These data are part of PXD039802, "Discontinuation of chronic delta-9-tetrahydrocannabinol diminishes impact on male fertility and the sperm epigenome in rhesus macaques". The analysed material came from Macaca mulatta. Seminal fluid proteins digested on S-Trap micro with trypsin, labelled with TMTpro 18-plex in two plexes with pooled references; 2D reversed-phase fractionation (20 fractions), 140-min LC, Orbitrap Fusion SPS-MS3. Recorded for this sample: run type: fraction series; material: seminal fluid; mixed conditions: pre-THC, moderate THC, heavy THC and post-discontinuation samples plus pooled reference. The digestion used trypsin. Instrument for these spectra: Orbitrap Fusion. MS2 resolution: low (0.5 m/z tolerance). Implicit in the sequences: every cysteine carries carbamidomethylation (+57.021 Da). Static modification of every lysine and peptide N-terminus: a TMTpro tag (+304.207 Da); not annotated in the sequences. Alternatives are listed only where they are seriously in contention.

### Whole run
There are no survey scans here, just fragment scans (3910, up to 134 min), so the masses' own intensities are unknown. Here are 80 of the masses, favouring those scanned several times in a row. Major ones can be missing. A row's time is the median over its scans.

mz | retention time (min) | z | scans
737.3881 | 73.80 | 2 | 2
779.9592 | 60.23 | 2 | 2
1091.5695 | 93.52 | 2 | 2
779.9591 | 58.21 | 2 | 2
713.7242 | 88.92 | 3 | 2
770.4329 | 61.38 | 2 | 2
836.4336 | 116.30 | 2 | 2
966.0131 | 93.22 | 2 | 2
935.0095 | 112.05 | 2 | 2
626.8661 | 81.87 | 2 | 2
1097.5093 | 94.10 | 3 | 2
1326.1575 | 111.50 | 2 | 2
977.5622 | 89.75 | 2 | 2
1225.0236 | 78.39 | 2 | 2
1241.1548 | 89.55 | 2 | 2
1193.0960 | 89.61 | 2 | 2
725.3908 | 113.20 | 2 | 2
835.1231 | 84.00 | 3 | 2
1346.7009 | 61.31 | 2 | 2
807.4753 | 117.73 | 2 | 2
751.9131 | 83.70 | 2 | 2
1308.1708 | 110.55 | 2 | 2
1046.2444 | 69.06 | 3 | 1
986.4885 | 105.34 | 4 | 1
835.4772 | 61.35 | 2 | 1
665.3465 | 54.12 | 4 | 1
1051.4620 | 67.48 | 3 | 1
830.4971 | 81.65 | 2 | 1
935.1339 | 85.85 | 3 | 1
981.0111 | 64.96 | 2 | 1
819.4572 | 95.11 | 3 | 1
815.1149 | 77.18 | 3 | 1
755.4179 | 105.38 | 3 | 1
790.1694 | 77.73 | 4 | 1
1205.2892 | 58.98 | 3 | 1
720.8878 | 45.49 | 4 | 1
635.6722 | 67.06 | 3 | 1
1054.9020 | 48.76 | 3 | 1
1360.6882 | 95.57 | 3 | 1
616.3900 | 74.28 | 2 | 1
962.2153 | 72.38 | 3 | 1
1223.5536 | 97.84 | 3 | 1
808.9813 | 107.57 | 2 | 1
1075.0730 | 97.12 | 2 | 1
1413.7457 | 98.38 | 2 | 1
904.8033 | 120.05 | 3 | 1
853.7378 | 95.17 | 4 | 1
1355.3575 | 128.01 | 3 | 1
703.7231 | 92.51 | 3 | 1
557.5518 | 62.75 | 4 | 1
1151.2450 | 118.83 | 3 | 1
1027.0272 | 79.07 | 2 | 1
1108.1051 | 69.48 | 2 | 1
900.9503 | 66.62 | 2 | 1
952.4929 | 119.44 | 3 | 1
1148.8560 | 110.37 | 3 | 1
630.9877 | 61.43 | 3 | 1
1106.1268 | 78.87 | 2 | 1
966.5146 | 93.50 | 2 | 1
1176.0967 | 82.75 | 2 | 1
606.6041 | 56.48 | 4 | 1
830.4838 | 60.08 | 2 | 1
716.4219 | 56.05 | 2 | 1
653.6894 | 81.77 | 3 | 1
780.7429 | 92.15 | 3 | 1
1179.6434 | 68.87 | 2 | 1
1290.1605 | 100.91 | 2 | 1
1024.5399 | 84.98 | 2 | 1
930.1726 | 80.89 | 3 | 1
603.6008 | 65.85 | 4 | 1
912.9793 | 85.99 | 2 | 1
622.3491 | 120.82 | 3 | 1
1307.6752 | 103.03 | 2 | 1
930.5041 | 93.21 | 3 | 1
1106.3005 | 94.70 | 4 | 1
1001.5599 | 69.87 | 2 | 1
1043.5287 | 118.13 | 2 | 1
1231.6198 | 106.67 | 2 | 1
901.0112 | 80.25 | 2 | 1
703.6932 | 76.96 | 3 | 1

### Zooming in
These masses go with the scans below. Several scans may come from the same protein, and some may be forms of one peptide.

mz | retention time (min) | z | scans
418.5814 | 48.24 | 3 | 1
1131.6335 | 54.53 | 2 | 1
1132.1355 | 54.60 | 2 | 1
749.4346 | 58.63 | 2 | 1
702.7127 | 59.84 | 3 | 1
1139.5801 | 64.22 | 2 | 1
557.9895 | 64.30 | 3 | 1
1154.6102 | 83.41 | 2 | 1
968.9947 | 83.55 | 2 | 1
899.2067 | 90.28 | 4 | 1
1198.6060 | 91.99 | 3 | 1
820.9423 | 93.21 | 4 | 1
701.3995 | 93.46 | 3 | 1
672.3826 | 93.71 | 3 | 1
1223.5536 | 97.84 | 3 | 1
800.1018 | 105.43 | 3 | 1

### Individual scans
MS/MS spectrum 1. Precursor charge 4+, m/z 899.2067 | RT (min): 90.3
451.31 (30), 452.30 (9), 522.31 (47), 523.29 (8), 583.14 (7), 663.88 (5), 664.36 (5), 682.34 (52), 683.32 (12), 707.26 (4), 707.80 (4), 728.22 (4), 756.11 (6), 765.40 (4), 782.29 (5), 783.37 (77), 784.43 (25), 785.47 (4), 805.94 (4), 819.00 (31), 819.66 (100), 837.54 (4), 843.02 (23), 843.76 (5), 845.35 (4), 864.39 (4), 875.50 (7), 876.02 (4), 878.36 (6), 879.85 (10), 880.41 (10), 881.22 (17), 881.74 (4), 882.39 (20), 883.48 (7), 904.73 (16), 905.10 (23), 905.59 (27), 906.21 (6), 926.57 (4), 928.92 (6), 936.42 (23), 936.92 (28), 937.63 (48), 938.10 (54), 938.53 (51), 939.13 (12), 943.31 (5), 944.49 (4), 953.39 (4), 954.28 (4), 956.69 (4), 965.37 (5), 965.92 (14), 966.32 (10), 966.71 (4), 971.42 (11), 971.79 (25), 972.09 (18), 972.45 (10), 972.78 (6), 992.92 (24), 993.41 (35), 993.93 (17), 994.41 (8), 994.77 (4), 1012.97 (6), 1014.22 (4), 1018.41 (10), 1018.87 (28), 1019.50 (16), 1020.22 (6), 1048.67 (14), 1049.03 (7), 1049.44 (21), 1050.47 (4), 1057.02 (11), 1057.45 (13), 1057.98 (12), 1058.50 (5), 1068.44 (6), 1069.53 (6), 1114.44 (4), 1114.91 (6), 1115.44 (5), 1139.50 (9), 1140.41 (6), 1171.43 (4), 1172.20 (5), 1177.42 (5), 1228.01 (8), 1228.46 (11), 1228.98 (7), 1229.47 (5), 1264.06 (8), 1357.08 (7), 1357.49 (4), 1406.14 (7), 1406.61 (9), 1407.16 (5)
Candidates:
1) TPGAVN(deam)ACHISCNALLQDNIADAVTCAK (very likely, 90%)
Source protein: Lysozyme C (LYZ, P30201)
Assignments:
451.31 → y1
452.30 → y1+i
522.31 → y2
523.29 → y2+i
682.34 → y3
683.32 → y3+i
765.40 → y4-H2O
783.37 → y4
784.43 → y4+i
845.35 → b6
880.41 → b14(2+)
882.39 → y5
883.48 → y5+i
936.92 → b15(2+)
993.41 → b16(2+)
1057.02 → b17(2+)
1068.44 → y7
1139.50 → y8
1140.41 → y8+i
1228.46 → b20(2+)
1264.06 → b21(2+)
1406.61 → b24(2+)

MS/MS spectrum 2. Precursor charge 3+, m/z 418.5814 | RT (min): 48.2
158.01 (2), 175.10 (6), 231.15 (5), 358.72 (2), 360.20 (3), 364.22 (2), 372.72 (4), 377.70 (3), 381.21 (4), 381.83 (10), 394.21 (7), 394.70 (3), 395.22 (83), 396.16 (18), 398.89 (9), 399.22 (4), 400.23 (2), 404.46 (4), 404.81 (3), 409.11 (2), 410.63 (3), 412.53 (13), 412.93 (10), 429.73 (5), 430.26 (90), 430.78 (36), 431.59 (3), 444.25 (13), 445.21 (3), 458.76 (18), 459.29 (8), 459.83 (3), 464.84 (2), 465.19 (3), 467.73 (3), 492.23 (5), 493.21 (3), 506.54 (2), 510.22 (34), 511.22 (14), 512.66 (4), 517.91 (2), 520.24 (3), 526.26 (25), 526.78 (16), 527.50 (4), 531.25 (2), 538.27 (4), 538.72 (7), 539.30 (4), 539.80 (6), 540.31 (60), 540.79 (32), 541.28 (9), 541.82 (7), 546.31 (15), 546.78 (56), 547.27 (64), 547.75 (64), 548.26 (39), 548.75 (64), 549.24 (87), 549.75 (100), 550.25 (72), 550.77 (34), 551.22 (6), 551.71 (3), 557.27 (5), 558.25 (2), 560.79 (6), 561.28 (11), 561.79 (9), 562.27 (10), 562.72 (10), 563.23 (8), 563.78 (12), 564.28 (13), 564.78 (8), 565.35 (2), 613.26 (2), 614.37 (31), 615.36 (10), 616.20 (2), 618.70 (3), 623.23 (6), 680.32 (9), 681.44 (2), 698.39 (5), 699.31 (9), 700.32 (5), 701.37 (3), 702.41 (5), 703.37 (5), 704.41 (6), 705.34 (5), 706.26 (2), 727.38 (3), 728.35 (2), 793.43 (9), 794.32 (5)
Candidates:
1) RLGLDGYR (near certain, 99%)
Source protein: Lysozyme C (LYZ, P30201)
Assignments:
175.10 → y1
395.22 → y3
396.16 → y3+i
412.93 → precursor-H2O(3+)
430.26 → b5(2+)
458.76 → b6(2+)
510.22 → y4
511.22 → y4+i
540.31 → b7(2+)
546.31 → a2
623.23 → y5
680.32 → y6
681.44 → y6+i
793.43 → y7
794.32 → y7+i

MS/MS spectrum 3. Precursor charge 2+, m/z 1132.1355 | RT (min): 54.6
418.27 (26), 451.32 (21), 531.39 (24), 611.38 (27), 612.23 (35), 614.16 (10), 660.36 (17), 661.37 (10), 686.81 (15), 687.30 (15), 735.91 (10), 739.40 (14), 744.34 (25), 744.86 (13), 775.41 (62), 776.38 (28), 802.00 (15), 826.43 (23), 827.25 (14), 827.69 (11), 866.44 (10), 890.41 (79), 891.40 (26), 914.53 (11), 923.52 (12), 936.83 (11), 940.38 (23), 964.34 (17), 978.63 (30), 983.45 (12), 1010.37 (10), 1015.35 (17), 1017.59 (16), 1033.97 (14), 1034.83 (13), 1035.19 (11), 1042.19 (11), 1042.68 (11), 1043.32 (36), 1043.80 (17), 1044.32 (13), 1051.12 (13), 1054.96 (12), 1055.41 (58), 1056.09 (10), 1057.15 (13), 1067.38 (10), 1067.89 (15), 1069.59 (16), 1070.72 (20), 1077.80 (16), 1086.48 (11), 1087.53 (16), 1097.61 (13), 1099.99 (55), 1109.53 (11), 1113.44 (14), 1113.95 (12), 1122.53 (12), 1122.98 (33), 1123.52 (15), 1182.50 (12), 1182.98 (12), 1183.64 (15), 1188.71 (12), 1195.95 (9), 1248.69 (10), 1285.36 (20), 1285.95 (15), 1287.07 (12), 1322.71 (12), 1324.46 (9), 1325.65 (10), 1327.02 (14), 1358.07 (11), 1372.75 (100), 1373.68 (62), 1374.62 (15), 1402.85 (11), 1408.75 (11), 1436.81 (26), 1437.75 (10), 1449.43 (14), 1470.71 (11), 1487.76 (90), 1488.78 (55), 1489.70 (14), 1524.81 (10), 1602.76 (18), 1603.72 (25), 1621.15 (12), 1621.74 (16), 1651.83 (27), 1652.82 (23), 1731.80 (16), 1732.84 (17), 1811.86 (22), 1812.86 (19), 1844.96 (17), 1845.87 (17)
Candidates:
1) LIEDDKNSQCK via the M+1 peak (near certain, 99%)
Source protein: L-lactate dehydrogenase (LDHC, F6R1L3)
Assignments:
418.27 → b1
451.32 → y1
531.39 → b2
611.38 → y2
660.36 → b3
739.40 → y3
744.34 → y7(2+)
775.41 → b4
776.38 → b4+i
802.00 → y8(2+)
826.43 → y4
827.25 → y4+i
866.44 → y9(2+)
890.41 → b5
891.40 → b5+i
940.38 → y5
1122.98 → precursor-H2O(2+)
1322.71 → b6
1372.75 → y6
1373.68 → y6+i
1436.81 → b7
1437.75 → b7+i
1470.71 → y7-NH3
1487.76 → y7
1488.78 → y7+i
1602.76 → y8
1651.83 → b9
1652.82 → b9+i
1731.80 → y9
1732.84 → y9+i
1811.86 → b10
1812.86 → b10+i
1844.96 → y10
1845.87 → y10+i

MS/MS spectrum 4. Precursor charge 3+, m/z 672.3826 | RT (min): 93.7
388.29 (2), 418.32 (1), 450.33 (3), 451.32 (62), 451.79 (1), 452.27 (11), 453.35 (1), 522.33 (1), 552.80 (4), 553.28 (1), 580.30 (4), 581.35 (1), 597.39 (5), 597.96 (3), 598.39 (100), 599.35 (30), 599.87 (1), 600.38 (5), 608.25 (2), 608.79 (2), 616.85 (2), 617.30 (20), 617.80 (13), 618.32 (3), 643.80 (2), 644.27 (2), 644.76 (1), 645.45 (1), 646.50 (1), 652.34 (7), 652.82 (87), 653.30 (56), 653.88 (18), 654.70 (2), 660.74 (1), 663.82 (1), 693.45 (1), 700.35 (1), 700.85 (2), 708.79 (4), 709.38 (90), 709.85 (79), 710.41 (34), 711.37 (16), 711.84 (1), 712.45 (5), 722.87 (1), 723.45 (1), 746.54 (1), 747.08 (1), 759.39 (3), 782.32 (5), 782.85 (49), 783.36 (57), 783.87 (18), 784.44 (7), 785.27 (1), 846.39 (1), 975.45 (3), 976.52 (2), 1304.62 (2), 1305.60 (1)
Candidates:
1) INLNSEEEALFK (near certain, 99%)
Source protein: L-lactate dehydrogenase (LDHC, F6R1L3)
Assignments:
451.32 → y1
552.80 → b7(2+)
580.30 → y2-H2O
581.35 → y2-H2O+i
598.39 → y2
599.35 → y2+i
617.80 → b8(2+)
643.80 → b9-H2O(2+)
652.82 → b9(2+)
709.38 → b10(2+)
759.39 → b4
782.32 → y4
783.36 → b11(2+)
975.45 → b6
976.52 → b6+i
1304.62 → b9
1305.60 → b9+i

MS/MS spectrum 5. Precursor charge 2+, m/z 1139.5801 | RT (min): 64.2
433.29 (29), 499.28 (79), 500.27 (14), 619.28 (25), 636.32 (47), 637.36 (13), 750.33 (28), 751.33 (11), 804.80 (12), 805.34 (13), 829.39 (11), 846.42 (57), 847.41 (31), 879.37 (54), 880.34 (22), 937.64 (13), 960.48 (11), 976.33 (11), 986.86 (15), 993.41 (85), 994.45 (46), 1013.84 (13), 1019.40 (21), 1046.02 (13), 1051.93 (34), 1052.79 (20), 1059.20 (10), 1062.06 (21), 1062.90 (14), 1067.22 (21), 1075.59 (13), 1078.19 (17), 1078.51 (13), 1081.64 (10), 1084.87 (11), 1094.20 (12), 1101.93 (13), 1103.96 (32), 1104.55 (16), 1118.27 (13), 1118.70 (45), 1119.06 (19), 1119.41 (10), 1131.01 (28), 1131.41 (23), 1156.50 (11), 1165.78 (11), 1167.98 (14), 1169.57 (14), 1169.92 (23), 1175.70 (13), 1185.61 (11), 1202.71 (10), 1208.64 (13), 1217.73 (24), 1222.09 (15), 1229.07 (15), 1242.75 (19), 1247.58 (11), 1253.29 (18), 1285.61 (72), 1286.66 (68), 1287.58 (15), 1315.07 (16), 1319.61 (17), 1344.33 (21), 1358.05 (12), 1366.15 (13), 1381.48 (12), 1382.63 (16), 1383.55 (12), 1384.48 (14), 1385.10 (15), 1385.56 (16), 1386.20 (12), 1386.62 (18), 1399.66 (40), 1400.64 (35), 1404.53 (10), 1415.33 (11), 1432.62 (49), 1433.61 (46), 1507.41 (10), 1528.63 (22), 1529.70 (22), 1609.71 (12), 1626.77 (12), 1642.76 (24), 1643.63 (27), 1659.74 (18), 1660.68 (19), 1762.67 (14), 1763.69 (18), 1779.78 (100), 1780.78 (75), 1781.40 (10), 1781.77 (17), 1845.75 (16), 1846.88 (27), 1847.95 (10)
Candidates:
1) QWMENPNNNPIHPNLR (near certain, 99%)
Source protein: Aminopeptidase (ANPEP, F6VKN1)
Assignments:
433.29 → b1
499.28 → y4
500.27 → y4+i
619.28 → b2
636.32 → y5
637.36 → y5+i
750.33 → b3
751.33 → b3+i
829.39 → y7-NH3
846.42 → y7
847.41 → y7+i
879.37 → b4
880.34 → b4+i
960.48 → y8
976.33 → b5-NH3
993.41 → b5
994.45 → b5+i
1285.61 → y11
1286.66 → y11+i
1382.63 → y12-NH3
1383.55 → y12-NH3+i
1399.66 → y12
1400.64 → y12+i
1432.62 → b9
1433.61 → b9+i
1528.63 → y13
1529.70 → b10
1642.76 → b11
1643.63 → b11+i
1659.74 → y14
1660.68 → y14+i
1779.78 → b12
1780.78 → b12+i
1845.75 → y15

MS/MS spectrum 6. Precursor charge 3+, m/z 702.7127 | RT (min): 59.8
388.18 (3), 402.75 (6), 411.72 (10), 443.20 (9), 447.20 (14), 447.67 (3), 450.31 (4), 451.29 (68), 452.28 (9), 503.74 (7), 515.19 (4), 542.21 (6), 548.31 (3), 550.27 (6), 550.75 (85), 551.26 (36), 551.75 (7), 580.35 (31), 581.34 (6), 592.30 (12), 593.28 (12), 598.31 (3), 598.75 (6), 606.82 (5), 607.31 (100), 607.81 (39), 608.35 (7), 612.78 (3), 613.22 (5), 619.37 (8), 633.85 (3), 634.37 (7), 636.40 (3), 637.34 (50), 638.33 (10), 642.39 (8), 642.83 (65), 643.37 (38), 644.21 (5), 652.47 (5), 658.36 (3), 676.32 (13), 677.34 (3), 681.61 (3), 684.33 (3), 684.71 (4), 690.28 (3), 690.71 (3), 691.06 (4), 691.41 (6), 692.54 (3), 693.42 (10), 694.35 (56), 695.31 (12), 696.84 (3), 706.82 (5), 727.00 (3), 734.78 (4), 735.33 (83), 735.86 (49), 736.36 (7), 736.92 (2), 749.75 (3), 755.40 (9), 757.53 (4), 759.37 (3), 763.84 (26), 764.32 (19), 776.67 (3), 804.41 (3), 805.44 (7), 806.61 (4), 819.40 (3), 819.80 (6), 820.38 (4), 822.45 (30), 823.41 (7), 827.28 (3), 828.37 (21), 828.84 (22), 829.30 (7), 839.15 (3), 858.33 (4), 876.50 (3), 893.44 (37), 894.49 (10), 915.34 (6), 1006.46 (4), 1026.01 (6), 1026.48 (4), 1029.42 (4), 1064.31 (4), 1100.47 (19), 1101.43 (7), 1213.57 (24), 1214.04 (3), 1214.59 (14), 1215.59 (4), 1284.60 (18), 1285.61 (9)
Candidates:
1) STVYCNAIAQGGEK (near certain, 99%)
Source protein: Aminopeptidase (ANPEP, F6VKN1)
Assignments:
411.72 → y5(2+)
447.20 → y6(2+)
451.29 → y1
452.28 → y1+i
503.74 → y7(2+)
550.75 → b7(2+)
580.35 → y2
581.34 → y2+i
592.30 → b3
607.31 → b8(2+)
637.34 → y3
638.33 → y3+i
642.83 → b9(2+)
676.32 → y10(2+) or y4-H2O
694.35 → y4
695.31 → y4+i
706.82 → b10(2+)
735.33 → b11(2+)
755.40 → b4
763.84 → b12(2+)
804.41 → y5-H2O
805.44 → y5-NH3
806.61 → y5-NH3+i
822.45 → y5
823.41 → y5+i
828.84 → b13(2+)
893.44 → y6
894.49 → y6+i
915.34 → b5
1006.46 → y7
1029.42 → b6
1100.47 → b7
1101.43 → b7+i
1213.57 → b8
1284.60 → b9
1285.61 → b9+i

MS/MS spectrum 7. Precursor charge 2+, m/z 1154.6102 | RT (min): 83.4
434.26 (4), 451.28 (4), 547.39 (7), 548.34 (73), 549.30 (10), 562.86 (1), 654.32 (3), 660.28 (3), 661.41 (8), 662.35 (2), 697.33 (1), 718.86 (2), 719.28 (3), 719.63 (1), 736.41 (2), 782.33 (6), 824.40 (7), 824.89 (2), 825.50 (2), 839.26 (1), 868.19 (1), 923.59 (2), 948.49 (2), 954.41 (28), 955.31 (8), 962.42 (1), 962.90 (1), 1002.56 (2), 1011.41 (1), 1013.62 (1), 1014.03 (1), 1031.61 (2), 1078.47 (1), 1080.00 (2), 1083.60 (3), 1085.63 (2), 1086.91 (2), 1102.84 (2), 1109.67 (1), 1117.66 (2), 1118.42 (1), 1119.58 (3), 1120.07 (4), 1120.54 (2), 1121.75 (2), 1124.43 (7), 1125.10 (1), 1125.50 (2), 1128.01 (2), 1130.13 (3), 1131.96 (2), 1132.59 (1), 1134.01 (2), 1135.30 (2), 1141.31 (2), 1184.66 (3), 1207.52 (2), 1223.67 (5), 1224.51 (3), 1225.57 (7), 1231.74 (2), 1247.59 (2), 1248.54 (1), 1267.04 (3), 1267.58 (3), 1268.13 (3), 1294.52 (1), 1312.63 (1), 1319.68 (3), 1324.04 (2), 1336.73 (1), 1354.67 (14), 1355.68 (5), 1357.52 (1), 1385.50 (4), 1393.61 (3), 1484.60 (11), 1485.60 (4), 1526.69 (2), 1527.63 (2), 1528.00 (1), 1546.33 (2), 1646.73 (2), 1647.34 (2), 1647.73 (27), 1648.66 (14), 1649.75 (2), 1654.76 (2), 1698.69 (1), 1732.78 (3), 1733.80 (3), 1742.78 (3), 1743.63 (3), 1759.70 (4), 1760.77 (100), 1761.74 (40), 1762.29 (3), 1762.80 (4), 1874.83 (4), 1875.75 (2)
Candidates:
1) EGYQGDGLTCVYIPK (near certain, 99%)
Source protein: Nephronectin (NPNT, A0A1D5Q1N7)
Assignments:
451.28 → y1
548.34 → y2
549.30 → y2+i
654.32 → b3
661.41 → y3
662.35 → y3+i
782.33 → b4
824.40 → y4
954.41 → b6
955.31 → b6+i
1011.41 → b7
1083.60 → y6
1124.43 → b8
1184.66 → y7
1207.52 → b9-H2O
1225.57 → b9
1354.67 → y9
1355.68 → y9+i
1385.50 → b10
1484.60 → b11
1485.60 → b11+i
1647.73 → b12
1648.66 → b12+i
1732.78 → a13
1742.78 → b13-H2O
1743.63 → b13-H2O+i
1760.77 → b13
1761.74 → b13+i
1874.83 → y14
1875.75 → y14+i

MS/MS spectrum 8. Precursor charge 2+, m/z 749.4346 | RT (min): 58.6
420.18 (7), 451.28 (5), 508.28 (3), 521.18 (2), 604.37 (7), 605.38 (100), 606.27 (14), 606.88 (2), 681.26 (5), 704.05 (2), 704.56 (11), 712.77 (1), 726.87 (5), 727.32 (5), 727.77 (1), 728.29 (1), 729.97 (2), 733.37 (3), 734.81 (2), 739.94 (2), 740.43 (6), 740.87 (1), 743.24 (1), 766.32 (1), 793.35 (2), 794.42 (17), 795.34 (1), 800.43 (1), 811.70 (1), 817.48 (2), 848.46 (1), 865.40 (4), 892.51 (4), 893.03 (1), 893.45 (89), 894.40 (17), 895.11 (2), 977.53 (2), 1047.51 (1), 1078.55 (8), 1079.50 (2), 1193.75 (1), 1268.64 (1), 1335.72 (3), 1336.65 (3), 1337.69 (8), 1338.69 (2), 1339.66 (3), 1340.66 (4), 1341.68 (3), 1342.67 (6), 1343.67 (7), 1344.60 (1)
Candidates:
1) DTCLVPGK (near certain, 99%)
Source protein: Carbonic anhydrase (CA4, F6PNY6)
Assignments:
420.18 → b1
451.28 → y1
508.28 → y2
605.38 → y3
606.27 → y3+i
681.26 → b3
704.56 → y4
740.43 → precursor-H2O(2+)
794.42 → b4
795.34 → b4+i
865.40 → a5
893.45 → b5
894.40 → b5+i
977.53 → y6
1047.51 → b7
1078.55 → y7
1079.50 → y7+i

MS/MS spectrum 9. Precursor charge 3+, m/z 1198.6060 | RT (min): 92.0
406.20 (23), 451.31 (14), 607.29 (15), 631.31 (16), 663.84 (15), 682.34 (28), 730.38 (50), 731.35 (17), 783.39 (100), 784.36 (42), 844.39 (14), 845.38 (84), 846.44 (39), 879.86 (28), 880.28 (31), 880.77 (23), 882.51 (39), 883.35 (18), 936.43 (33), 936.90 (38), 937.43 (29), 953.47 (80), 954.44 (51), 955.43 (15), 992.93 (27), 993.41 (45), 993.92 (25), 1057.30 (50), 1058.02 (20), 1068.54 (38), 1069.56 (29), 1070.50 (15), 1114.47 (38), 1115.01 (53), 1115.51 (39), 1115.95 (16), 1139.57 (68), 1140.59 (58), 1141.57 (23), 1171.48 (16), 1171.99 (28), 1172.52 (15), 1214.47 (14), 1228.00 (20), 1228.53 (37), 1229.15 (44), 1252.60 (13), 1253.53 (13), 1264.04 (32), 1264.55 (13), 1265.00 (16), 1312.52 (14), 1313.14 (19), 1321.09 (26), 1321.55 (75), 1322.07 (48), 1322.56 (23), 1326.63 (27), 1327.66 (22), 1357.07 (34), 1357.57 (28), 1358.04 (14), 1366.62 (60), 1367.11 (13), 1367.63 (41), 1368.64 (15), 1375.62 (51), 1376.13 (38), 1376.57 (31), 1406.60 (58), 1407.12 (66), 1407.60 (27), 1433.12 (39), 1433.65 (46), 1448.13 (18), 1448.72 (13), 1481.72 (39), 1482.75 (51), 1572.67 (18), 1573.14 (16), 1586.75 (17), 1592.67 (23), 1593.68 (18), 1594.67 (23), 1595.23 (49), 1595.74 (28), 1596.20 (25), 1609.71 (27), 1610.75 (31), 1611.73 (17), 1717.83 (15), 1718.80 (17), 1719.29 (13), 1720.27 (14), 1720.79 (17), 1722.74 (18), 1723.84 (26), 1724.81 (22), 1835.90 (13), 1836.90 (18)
Same neutral mass as scan 1, in a different charge state, but 2 min later. Recurring here: that scan's b21(2+), b24(2+), y1, y3, y4, y5, y7 and y8.
Candidates:
1) TPGAVN(deam)ACHISCNALLQDNIADAVTCAK (very likely, 95%)
Source protein: Lysozyme C (LYZ, P30201)
Assignments:
406.20 → b1
451.31 → y1
607.29 → b9(2+)
631.31 → b4
663.84 → b10(2+)
682.34 → y3
730.38 → b5
731.35 → b5+i
783.39 → y4
784.36 → y4+i
844.39 → b13(2+)
845.38 → b6
846.44 → b6+i
880.28 → b14(2+)
882.51 → y5
883.35 → y5+i
936.90 → b15(2+)
953.47 → y6
954.44 → y6+i
993.41 → b16(2+)
1057.30 → b17(2+)
1068.54 → y7
1069.56 → y7+i
1115.01 → b18(2+)
1139.57 → y8
1140.59 → y8+i
1171.99 → b19(2+)
1228.53 → b20(2+)
1252.60 → y9
1253.53 → y9+i
1264.04 → b21(2+)
1321.55 → b22(2+)
1326.63 → b10
1327.66 → b10+i
1357.07 → b23(2+)
1366.62 → y10
1375.62 → y22(2+)
1406.60 → b24(2+)
1433.12 → y23(2+)
1481.72 → y11
1572.67 → b27(2+)
1595.23 → y27(2+)
1609.71 → y12
1610.75 → y12+i
1722.74 → y13
1835.90 → y14
1836.90 → y14+i

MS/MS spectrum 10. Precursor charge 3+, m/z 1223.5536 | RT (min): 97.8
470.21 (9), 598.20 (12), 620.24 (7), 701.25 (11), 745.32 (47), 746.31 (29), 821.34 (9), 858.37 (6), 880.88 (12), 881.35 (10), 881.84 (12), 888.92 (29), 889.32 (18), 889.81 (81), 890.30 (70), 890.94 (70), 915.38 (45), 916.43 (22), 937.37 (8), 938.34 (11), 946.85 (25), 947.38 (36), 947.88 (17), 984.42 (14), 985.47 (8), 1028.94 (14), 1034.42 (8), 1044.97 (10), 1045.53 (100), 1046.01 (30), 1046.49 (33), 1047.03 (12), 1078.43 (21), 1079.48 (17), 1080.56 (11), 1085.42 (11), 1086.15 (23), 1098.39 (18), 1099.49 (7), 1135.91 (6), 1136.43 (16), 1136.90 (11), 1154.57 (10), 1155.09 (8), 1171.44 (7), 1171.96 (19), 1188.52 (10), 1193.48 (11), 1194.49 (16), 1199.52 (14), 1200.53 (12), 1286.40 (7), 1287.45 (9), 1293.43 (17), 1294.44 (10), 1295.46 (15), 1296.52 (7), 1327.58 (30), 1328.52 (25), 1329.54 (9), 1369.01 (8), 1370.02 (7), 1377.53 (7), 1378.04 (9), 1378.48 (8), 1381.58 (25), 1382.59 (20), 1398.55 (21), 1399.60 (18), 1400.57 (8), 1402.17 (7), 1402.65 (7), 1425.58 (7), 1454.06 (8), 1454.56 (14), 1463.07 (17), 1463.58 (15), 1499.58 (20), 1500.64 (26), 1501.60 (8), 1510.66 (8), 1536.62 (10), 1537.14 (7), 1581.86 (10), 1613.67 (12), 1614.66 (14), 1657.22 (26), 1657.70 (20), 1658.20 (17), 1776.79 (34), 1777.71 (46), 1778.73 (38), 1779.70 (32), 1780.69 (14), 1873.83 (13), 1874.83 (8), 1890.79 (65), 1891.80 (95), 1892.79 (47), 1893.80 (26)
Candidates:
1) WESNYNTQATNYNPGDQSTDYGIFQINSH (near certain, 99%)
Source protein: Lysozyme C (LYZ, P30201)
Assignments:
470.21 → y4
598.20 → y5
620.24 → b2
745.32 → y6
746.31 → y6+i
821.34 → b4
858.37 → y7
880.88 → y16-H2O(2+)
889.81 → y16(2+)
915.38 → y8
916.43 → y8+i
947.38 → y17(2+)
984.42 → b5
985.47 → b5+i
1028.94 → y18(2+)
1078.43 → y9
1079.48 → y9+i
1085.42 → y19(2+)
1098.39 → b6
1099.49 → b6+i
1136.43 → y20(2+)
1171.96 → y21(2+)
1188.52 → b18(2+)
1193.48 → y10
1199.52 → b7
1200.53 → b7+i
1286.40 → y23(2+)
1327.58 → b8
1328.52 → b8+i
1378.04 → b21(2+)
1381.58 → y12
1382.59 → y12+i
1398.55 → b9
1399.60 → b9+i
1463.07 → b23(2+)
1499.58 → b10
1536.62 → b24(2+)
1613.67 → b11
1614.66 → b11+i
1657.22 → b26(2+)
1776.79 → b12
1777.71 → b12+i
1873.83 → b13-NH3
1890.79 → b13

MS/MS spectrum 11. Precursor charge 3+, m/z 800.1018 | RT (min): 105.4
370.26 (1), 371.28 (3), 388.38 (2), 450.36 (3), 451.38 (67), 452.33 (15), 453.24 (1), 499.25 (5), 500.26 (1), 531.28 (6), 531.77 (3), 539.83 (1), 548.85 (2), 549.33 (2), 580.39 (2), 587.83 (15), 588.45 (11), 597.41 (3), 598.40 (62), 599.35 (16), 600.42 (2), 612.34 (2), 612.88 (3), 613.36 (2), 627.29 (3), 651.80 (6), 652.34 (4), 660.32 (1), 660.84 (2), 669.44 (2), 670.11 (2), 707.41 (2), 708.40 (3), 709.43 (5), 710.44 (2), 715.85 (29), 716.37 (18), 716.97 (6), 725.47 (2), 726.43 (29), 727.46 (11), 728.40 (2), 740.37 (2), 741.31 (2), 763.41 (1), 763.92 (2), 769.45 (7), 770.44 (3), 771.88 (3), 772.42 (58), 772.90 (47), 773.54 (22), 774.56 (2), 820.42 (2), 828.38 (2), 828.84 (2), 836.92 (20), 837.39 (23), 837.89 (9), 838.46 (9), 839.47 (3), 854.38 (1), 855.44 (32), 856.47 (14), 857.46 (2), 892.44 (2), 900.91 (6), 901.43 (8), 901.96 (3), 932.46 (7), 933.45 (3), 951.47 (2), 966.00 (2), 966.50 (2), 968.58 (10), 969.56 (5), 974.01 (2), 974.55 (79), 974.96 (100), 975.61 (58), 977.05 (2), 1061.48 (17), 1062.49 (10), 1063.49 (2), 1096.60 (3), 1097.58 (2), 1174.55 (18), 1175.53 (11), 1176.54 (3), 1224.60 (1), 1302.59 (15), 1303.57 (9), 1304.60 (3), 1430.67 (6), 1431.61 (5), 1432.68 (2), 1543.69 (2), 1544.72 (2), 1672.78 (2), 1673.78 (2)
Candidates:
1) FSTEYELQQLEQFK (near certain, 99%)
Source protein: Aminopeptidase (ANPEP, F6VKN1)
Assignments:
451.38 → y1
548.85 → y6(2+)
580.39 → y2-H2O
587.83 → b7(2+)
598.40 → y2
599.35 → y2+i
612.88 → y7(2+)
651.80 → b8(2+)
669.44 → y8(2+)
708.40 → y3-H2O
709.43 → y3-NH3
710.44 → y3-NH3+i
715.85 → b9(2+)
726.43 → y3
727.46 → y3+i
769.45 → b4
770.44 → b4+i
772.42 → b10(2+)
836.92 → b11(2+)
855.44 → y4
856.47 → y4+i
900.91 → b12(2+)
932.46 → b5
933.45 → b5+i
968.58 → y5
969.56 → y5+i
974.96 → b13(2+)
1061.48 → b6
1062.49 → b6+i
1096.60 → y6
1097.58 → y6+i
1174.55 → b7
1175.53 → b7+i
1302.59 → b8
1303.57 → b8+i
1430.67 → b9
1431.61 → b9+i
1543.69 → b10
1544.72 → b10+i
1672.78 → b11
1673.78 → b11+i

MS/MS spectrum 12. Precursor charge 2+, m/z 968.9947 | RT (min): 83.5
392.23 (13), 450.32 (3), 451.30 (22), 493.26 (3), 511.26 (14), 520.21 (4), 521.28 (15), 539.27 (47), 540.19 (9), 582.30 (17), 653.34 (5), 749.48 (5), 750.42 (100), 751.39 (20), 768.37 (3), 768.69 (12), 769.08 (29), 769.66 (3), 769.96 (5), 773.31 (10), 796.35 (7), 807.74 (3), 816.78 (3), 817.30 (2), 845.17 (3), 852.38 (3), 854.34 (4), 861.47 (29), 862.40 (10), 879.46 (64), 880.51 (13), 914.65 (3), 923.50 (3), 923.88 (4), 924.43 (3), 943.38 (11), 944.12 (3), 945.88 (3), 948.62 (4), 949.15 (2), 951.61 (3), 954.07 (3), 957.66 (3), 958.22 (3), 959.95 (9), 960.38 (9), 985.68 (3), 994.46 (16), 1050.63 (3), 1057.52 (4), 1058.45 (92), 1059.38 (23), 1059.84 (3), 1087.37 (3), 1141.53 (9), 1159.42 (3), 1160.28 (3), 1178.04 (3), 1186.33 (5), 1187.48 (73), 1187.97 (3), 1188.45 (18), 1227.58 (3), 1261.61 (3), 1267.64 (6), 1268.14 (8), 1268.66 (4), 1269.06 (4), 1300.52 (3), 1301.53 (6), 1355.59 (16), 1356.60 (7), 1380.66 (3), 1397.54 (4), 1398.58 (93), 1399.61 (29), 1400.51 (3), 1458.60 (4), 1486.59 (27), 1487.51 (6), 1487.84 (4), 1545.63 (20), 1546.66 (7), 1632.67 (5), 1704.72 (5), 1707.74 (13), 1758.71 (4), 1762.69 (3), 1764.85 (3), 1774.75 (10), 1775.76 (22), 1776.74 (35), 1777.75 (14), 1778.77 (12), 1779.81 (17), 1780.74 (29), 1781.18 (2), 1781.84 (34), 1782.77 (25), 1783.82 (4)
Candidates:
1) SFPCFDEPAMK (near certain, 99%)
Source protein: Aminopeptidase (ANPEP, F6VKN1)
Assignments:
392.23 → b1
451.30 → y1
511.26 → a2
521.28 → b2-H2O
539.27 → b2
540.19 → b2+i
582.30 → y2
653.34 → y3
750.42 → y4
751.39 → y4+i
768.37 → a4
773.31 → y10(2+)
796.35 → b4
861.47 → y5-H2O
879.46 → y5
880.51 → y5+i
943.38 → b5
959.95 → precursor-H2O(2+)
994.46 → y6
1058.45 → b6
1059.38 → b6+i
1141.53 → y7
1187.48 → b7
1301.53 → y8
1355.59 → b9
1356.60 → b9+i
1380.66 → y9-H2O
1398.58 → y9
1399.61 → y9+i
1458.60 → a10
1486.59 → b10
1487.51 → b10+i
1545.63 → y10
1546.66 → y10+i

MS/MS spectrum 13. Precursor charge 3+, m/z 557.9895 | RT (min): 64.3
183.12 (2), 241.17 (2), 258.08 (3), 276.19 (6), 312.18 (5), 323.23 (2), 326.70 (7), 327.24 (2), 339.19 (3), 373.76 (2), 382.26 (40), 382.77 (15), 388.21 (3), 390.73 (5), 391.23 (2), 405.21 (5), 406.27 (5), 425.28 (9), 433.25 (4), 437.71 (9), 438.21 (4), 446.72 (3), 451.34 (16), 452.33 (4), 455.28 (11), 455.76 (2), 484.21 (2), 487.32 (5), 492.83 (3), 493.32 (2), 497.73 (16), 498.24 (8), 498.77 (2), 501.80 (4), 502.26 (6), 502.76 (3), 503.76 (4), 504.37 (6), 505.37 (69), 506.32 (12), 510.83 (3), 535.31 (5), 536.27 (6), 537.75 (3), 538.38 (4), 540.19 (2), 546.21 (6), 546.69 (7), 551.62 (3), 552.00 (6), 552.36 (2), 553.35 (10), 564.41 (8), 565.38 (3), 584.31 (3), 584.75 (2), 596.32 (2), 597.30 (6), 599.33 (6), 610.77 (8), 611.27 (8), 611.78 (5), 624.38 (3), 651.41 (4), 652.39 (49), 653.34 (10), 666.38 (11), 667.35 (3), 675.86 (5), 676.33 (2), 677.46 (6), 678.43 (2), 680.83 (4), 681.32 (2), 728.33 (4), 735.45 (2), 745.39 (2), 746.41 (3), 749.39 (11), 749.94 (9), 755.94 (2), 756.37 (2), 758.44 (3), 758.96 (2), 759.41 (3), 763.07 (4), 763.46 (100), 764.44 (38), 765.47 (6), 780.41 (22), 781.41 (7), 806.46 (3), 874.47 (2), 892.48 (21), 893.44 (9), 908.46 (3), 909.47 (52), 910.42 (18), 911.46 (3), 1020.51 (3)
Candidates:
1) TVFQEPIQLHR (near certain, 99%)
Source protein: Carbonic anhydrase (CA4, F6PNY6)
Assignments:
312.18 → y2
382.26 → y6(2+)
425.28 → y3
437.71 → y7-H2O(2+)
455.28 → b5(2+)
487.32 → b2-H2O
505.37 → b2
506.32 → b2+i
510.83 → y8(2+)
535.31 → y4-H2O
553.35 → y4
584.31 → y9(2+)
652.39 → b3
653.34 → b3+i
666.38 → y5
667.35 → y5+i
749.39 → b10(2+)
763.46 → y6
764.44 → y6+i
780.41 → b4
781.41 → b4+i
892.48 → y7
893.44 → y7+i
909.47 → b5
910.42 → b5+i
1020.51 → y8

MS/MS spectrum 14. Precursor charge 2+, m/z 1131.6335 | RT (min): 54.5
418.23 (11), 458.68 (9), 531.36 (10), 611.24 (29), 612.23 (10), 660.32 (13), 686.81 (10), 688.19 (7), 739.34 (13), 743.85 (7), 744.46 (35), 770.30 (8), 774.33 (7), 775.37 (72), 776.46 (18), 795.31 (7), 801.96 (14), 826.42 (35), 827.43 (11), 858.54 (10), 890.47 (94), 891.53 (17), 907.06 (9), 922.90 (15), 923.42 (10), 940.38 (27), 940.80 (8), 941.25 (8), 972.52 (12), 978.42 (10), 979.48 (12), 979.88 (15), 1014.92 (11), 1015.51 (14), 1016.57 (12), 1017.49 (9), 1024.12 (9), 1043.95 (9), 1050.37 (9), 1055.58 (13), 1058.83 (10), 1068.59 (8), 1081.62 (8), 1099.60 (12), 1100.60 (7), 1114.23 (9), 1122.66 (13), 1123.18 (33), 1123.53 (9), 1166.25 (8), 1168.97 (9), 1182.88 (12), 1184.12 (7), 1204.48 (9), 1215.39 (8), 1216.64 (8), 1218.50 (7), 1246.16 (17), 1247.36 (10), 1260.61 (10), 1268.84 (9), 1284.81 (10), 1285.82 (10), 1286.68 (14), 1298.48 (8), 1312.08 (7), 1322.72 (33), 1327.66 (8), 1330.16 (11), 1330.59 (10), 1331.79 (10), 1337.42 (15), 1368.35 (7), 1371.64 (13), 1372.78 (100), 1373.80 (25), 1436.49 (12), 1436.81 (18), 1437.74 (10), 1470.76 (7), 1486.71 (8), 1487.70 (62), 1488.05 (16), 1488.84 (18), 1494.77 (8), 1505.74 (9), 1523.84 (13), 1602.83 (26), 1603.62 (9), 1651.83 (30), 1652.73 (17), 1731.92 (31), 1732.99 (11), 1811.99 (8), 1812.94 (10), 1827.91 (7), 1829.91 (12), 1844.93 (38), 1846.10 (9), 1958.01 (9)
Candidates:
1) LIEDDKNSQCK (near certain, 99%)
Source protein: L-lactate dehydrogenase (LDHC, F6R1L3)
Assignments:
418.23 → b1
531.36 → b2
611.24 → y2
612.23 → y2+i
660.32 → b3
739.34 → y3
744.46 → y7(2+)
775.37 → b4
776.46 → b4+i
801.96 → y8(2+)
826.42 → y4
827.43 → y4+i
890.47 → b5
891.53 → b5+i
923.42 → y5-NH3 or y10(2+)
940.38 → y5
1122.66 → precursor-H2O(2+)
1322.72 → b6
1372.78 → y6
1373.80 → y6+i
1436.81 → b7
1437.74 → b7+i
1470.76 → y7-NH3
1487.70 → y7
1505.74 → b8-H2O
1523.84 → b8
1602.83 → y8
1651.83 → b9
1652.73 → b9+i
1731.92 → y9
1732.99 → y9+i
1811.99 → b10
1812.94 → b10+i
1827.91 → y10-NH3
1844.93 → y10
1846.10 → y10+i

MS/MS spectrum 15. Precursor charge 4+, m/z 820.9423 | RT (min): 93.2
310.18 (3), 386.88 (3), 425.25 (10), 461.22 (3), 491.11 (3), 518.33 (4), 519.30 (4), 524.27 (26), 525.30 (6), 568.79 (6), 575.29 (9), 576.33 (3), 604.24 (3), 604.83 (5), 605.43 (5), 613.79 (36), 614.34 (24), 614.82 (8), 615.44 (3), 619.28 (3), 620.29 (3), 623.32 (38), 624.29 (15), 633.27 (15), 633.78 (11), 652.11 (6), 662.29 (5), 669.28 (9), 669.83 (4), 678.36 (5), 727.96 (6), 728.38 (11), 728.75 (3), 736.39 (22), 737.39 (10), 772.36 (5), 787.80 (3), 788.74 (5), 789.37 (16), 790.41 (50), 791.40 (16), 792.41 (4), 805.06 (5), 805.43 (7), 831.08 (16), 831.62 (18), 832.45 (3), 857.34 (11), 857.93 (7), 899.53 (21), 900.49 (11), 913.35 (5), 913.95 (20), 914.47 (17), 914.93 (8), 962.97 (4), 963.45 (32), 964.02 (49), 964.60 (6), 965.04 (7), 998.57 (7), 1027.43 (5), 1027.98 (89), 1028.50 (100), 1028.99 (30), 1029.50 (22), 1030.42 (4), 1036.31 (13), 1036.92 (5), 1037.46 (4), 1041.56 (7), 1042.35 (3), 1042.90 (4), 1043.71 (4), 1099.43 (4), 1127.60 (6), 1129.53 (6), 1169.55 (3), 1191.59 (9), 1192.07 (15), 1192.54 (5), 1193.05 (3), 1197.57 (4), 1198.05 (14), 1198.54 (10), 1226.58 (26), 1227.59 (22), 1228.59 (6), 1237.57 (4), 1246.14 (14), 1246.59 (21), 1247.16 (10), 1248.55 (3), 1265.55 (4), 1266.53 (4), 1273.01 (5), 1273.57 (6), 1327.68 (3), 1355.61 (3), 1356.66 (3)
Candidates:
1) GVGGSQPPDIDRTELVEPTEYLVVHLR (near certain, 99%)
Source protein: Aminopeptidase (ANPEP, F6VKN1)
Assignments:
425.25 → y3
461.22 → b2
518.33 → b3
524.27 → y4
525.30 → y4+i
575.29 → b4
576.33 → b4+i
613.79 → y10(2+)
623.32 → y5
624.29 → y5+i
662.29 → b5
728.38 → y18(3+) or y12(2+)
736.39 → y6
737.39 → y6+i
772.36 → b6-H2O
790.41 → b6
791.40 → b6+i
831.08 → y21(3+)
857.34 → b14(2+)
899.53 → y7
900.49 → y7+i
913.95 → b15(2+)
963.45 → b16(2+)
1027.98 → b17(2+)
1028.50 → y8
1036.31 → b26(3+)
1099.43 → b9
1129.53 → y9
1192.07 → b20(2+)
1198.05 → y20(2+)
1226.58 → y10
1227.59 → y10+i
1246.59 → y21(2+)
1327.68 → b11
1355.61 → y11

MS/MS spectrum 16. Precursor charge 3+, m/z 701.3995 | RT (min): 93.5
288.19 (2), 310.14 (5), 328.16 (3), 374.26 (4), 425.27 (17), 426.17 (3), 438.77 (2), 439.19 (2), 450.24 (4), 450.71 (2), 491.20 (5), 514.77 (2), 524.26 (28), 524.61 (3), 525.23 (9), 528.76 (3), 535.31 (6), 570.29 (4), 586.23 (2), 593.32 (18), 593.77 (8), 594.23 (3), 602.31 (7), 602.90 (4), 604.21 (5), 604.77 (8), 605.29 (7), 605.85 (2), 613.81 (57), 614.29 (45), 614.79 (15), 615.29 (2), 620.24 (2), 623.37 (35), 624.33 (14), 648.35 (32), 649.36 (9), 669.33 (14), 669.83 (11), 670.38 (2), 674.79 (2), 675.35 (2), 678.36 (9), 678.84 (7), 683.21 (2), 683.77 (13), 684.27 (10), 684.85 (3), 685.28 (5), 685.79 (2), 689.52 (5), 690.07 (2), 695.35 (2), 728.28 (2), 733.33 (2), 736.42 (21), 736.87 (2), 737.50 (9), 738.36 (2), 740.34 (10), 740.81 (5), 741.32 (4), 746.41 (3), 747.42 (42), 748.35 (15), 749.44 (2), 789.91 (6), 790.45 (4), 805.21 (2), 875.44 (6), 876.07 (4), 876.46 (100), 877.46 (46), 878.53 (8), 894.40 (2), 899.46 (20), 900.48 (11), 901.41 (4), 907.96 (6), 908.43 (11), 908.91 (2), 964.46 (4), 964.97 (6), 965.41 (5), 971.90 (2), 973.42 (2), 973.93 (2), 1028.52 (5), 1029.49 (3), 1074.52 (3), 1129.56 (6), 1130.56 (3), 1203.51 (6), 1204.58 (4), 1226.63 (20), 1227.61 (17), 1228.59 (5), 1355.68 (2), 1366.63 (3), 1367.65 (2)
Compared with scan 15, this peptide measures about 1178.56 Da lighter. Shared peaks include scan 15's y5, y6, y7, y8, y9, y10, y10(2+) and y11. Moved by the same mass, divided by the ion's charge: scan 15's b20(2+) to 602.31 (b8(2+) here).
Candidates:
1) TELVEPTEYLVVHLR (near certain, 99%)
Source protein: Aminopeptidase (ANPEP, F6VKN1)
Assignments:
288.19 → y2
425.27 → y3
426.17 → y3+i
450.24 → y7(2+)
514.77 → y8(2+)
524.26 → y4
535.31 → b2
593.32 → b8-H2O(2+)
602.31 → b8(2+)
613.81 → y10(2+)
623.37 → y5
624.33 → y5+i
648.35 → b3
649.36 → b3+i
669.33 → y11-H2O(2+)
678.36 → y11(2+)
683.77 → b9(2+)
736.42 → y6
740.34 → b10(2+)
747.42 → b4
748.35 → b4+i
789.91 → b11(2+)
876.46 → b5
877.46 → b5+i
899.46 → y7
900.48 → y7+i
908.43 → b13(2+)
964.46 → b14(2+)
973.42 → b6
1028.52 → y8
1029.49 → y8+i
1074.52 → b7
1129.56 → y9
1130.56 → y9+i
1203.51 → b8
1204.58 → b8+i
1226.63 → y10
1227.61 → y10+i
1355.68 → y11
1366.63 → b9
1367.65 → b9+i

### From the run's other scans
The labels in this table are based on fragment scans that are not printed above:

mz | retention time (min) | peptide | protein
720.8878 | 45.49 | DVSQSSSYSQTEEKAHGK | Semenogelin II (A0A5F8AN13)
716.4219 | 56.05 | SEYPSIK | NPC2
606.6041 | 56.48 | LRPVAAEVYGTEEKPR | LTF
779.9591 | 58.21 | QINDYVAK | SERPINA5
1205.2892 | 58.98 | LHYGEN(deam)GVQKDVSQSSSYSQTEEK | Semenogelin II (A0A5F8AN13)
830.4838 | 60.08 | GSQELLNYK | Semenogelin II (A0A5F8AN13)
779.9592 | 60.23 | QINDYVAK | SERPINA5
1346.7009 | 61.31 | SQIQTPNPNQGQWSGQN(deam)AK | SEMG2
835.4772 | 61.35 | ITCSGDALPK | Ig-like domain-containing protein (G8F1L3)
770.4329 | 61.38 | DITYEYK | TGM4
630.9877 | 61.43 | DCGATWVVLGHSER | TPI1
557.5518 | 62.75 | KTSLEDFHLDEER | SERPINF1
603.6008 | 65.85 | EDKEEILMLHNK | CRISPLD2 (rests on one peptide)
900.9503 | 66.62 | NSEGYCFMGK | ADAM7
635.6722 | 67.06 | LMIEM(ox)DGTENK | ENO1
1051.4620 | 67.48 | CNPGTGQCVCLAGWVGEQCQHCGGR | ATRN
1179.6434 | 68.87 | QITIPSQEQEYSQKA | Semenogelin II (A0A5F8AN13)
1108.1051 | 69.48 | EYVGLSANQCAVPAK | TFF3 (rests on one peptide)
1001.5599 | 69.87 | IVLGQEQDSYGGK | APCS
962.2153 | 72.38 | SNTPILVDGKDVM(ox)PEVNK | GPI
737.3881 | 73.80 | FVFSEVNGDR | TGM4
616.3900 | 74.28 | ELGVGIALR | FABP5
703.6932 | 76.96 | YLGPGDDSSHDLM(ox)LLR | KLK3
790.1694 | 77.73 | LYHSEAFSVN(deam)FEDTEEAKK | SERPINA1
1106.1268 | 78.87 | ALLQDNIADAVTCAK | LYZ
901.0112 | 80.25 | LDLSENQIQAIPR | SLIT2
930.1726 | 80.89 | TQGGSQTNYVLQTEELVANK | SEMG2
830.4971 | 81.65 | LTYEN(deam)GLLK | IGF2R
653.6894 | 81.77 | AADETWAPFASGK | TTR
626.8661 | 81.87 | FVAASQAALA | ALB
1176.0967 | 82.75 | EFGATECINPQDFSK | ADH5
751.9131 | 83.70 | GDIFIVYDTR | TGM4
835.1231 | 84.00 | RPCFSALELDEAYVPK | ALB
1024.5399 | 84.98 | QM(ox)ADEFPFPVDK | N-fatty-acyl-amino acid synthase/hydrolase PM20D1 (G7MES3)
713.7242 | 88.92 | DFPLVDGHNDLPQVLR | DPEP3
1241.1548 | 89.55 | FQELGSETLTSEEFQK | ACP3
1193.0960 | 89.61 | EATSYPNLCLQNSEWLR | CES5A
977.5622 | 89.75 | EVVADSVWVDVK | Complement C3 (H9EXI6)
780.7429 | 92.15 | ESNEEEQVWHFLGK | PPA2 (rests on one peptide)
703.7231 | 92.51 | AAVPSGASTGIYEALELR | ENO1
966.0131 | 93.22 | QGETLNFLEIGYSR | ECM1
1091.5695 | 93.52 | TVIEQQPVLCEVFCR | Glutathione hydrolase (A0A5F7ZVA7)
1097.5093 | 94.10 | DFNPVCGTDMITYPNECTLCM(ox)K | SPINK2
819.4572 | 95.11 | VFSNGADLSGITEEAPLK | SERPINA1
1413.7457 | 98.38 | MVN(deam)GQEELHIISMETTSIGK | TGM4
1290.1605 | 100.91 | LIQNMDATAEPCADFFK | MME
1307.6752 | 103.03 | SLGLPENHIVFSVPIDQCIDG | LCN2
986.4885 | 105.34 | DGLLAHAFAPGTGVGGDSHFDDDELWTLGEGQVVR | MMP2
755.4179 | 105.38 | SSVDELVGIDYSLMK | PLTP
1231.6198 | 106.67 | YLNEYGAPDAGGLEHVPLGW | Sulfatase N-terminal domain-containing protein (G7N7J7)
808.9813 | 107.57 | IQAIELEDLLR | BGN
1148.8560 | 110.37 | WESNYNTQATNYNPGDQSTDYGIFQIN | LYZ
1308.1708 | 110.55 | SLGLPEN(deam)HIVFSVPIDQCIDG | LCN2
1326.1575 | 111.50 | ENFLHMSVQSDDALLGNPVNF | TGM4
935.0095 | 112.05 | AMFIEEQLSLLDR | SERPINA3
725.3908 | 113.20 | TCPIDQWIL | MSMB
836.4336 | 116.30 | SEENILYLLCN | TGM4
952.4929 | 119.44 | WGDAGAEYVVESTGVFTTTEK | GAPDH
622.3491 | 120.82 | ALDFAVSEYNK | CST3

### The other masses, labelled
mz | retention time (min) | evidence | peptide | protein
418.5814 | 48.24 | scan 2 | RLGLDGYR | LYZ
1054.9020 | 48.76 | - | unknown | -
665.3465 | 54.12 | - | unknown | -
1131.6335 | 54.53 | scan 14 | LIEDDKNSQCK | LDHC
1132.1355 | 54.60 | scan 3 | LIEDDKNSQCK via the M+1 peak | LDHC
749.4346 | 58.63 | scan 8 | DTCLVPGK | CA4
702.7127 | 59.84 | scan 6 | STVYCNAIAQGGEK | ANPEP
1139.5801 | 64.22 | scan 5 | QWMENPNNNPIHPNLR | ANPEP
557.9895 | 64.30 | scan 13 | TVFQEPIQLHR | CA4
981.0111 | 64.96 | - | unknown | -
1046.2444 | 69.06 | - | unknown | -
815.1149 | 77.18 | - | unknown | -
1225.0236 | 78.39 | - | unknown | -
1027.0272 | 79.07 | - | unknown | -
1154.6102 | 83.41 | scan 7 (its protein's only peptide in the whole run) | EGYQGDGLTCVYIPK | NPNT (rests on one peptide)
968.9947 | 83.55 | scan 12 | SFPCFDEPAMK | ANPEP
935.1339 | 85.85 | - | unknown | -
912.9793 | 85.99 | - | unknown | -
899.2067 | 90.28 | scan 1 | TPGAVN(deam)ACHISCNALLQDNIADAVTCAK | LYZ
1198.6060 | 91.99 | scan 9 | TPGAVN(deam)ACHISCNALLQDNIADAVTCAK | LYZ
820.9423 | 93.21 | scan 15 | GVGGSQPPDIDRTELVEPTEYLVVHLR | ANPEP
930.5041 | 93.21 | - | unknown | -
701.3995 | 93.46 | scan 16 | TELVEPTEYLVVHLR | ANPEP
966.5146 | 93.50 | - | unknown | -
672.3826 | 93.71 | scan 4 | INLNSEEEALFK | LDHC
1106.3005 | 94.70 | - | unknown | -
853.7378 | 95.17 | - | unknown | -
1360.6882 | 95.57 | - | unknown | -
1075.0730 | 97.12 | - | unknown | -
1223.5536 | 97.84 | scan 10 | WESNYNTQATNYNPGDQSTDYGIFQINSH | LYZ
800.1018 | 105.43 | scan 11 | FSTEYELQQLEQFK | ANPEP
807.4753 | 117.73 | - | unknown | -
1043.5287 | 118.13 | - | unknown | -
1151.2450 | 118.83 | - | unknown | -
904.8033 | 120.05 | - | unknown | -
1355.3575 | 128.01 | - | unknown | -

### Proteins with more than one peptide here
- Scans 1, 2, 9 and 10: 3 peptides of Lysozyme C (LYZ, P30201). These scans cover residues 32-39, 52-80 and 88-115 of its 148 residues.
- Scans 3, 4 and 14: 2 peptides of L-lactate dehydrogenase (LDHC, F6R1L3). These scans cover residues 30-40 and 324-335 of its 343 residues.
- Scans 5, 6, 11, 12, 15 and 16: 6 peptides of Aminopeptidase (ANPEP, F6VKN1). These scans cover residues 142-168, 221-231, 777-806 and 908-921 of its 966 residues.
- Scans 8 and 13: 2 peptides of Carbonic anhydrase (CA4, F6PNY6). These scans cover residues 142-149 and 395-405 of its 471 residues.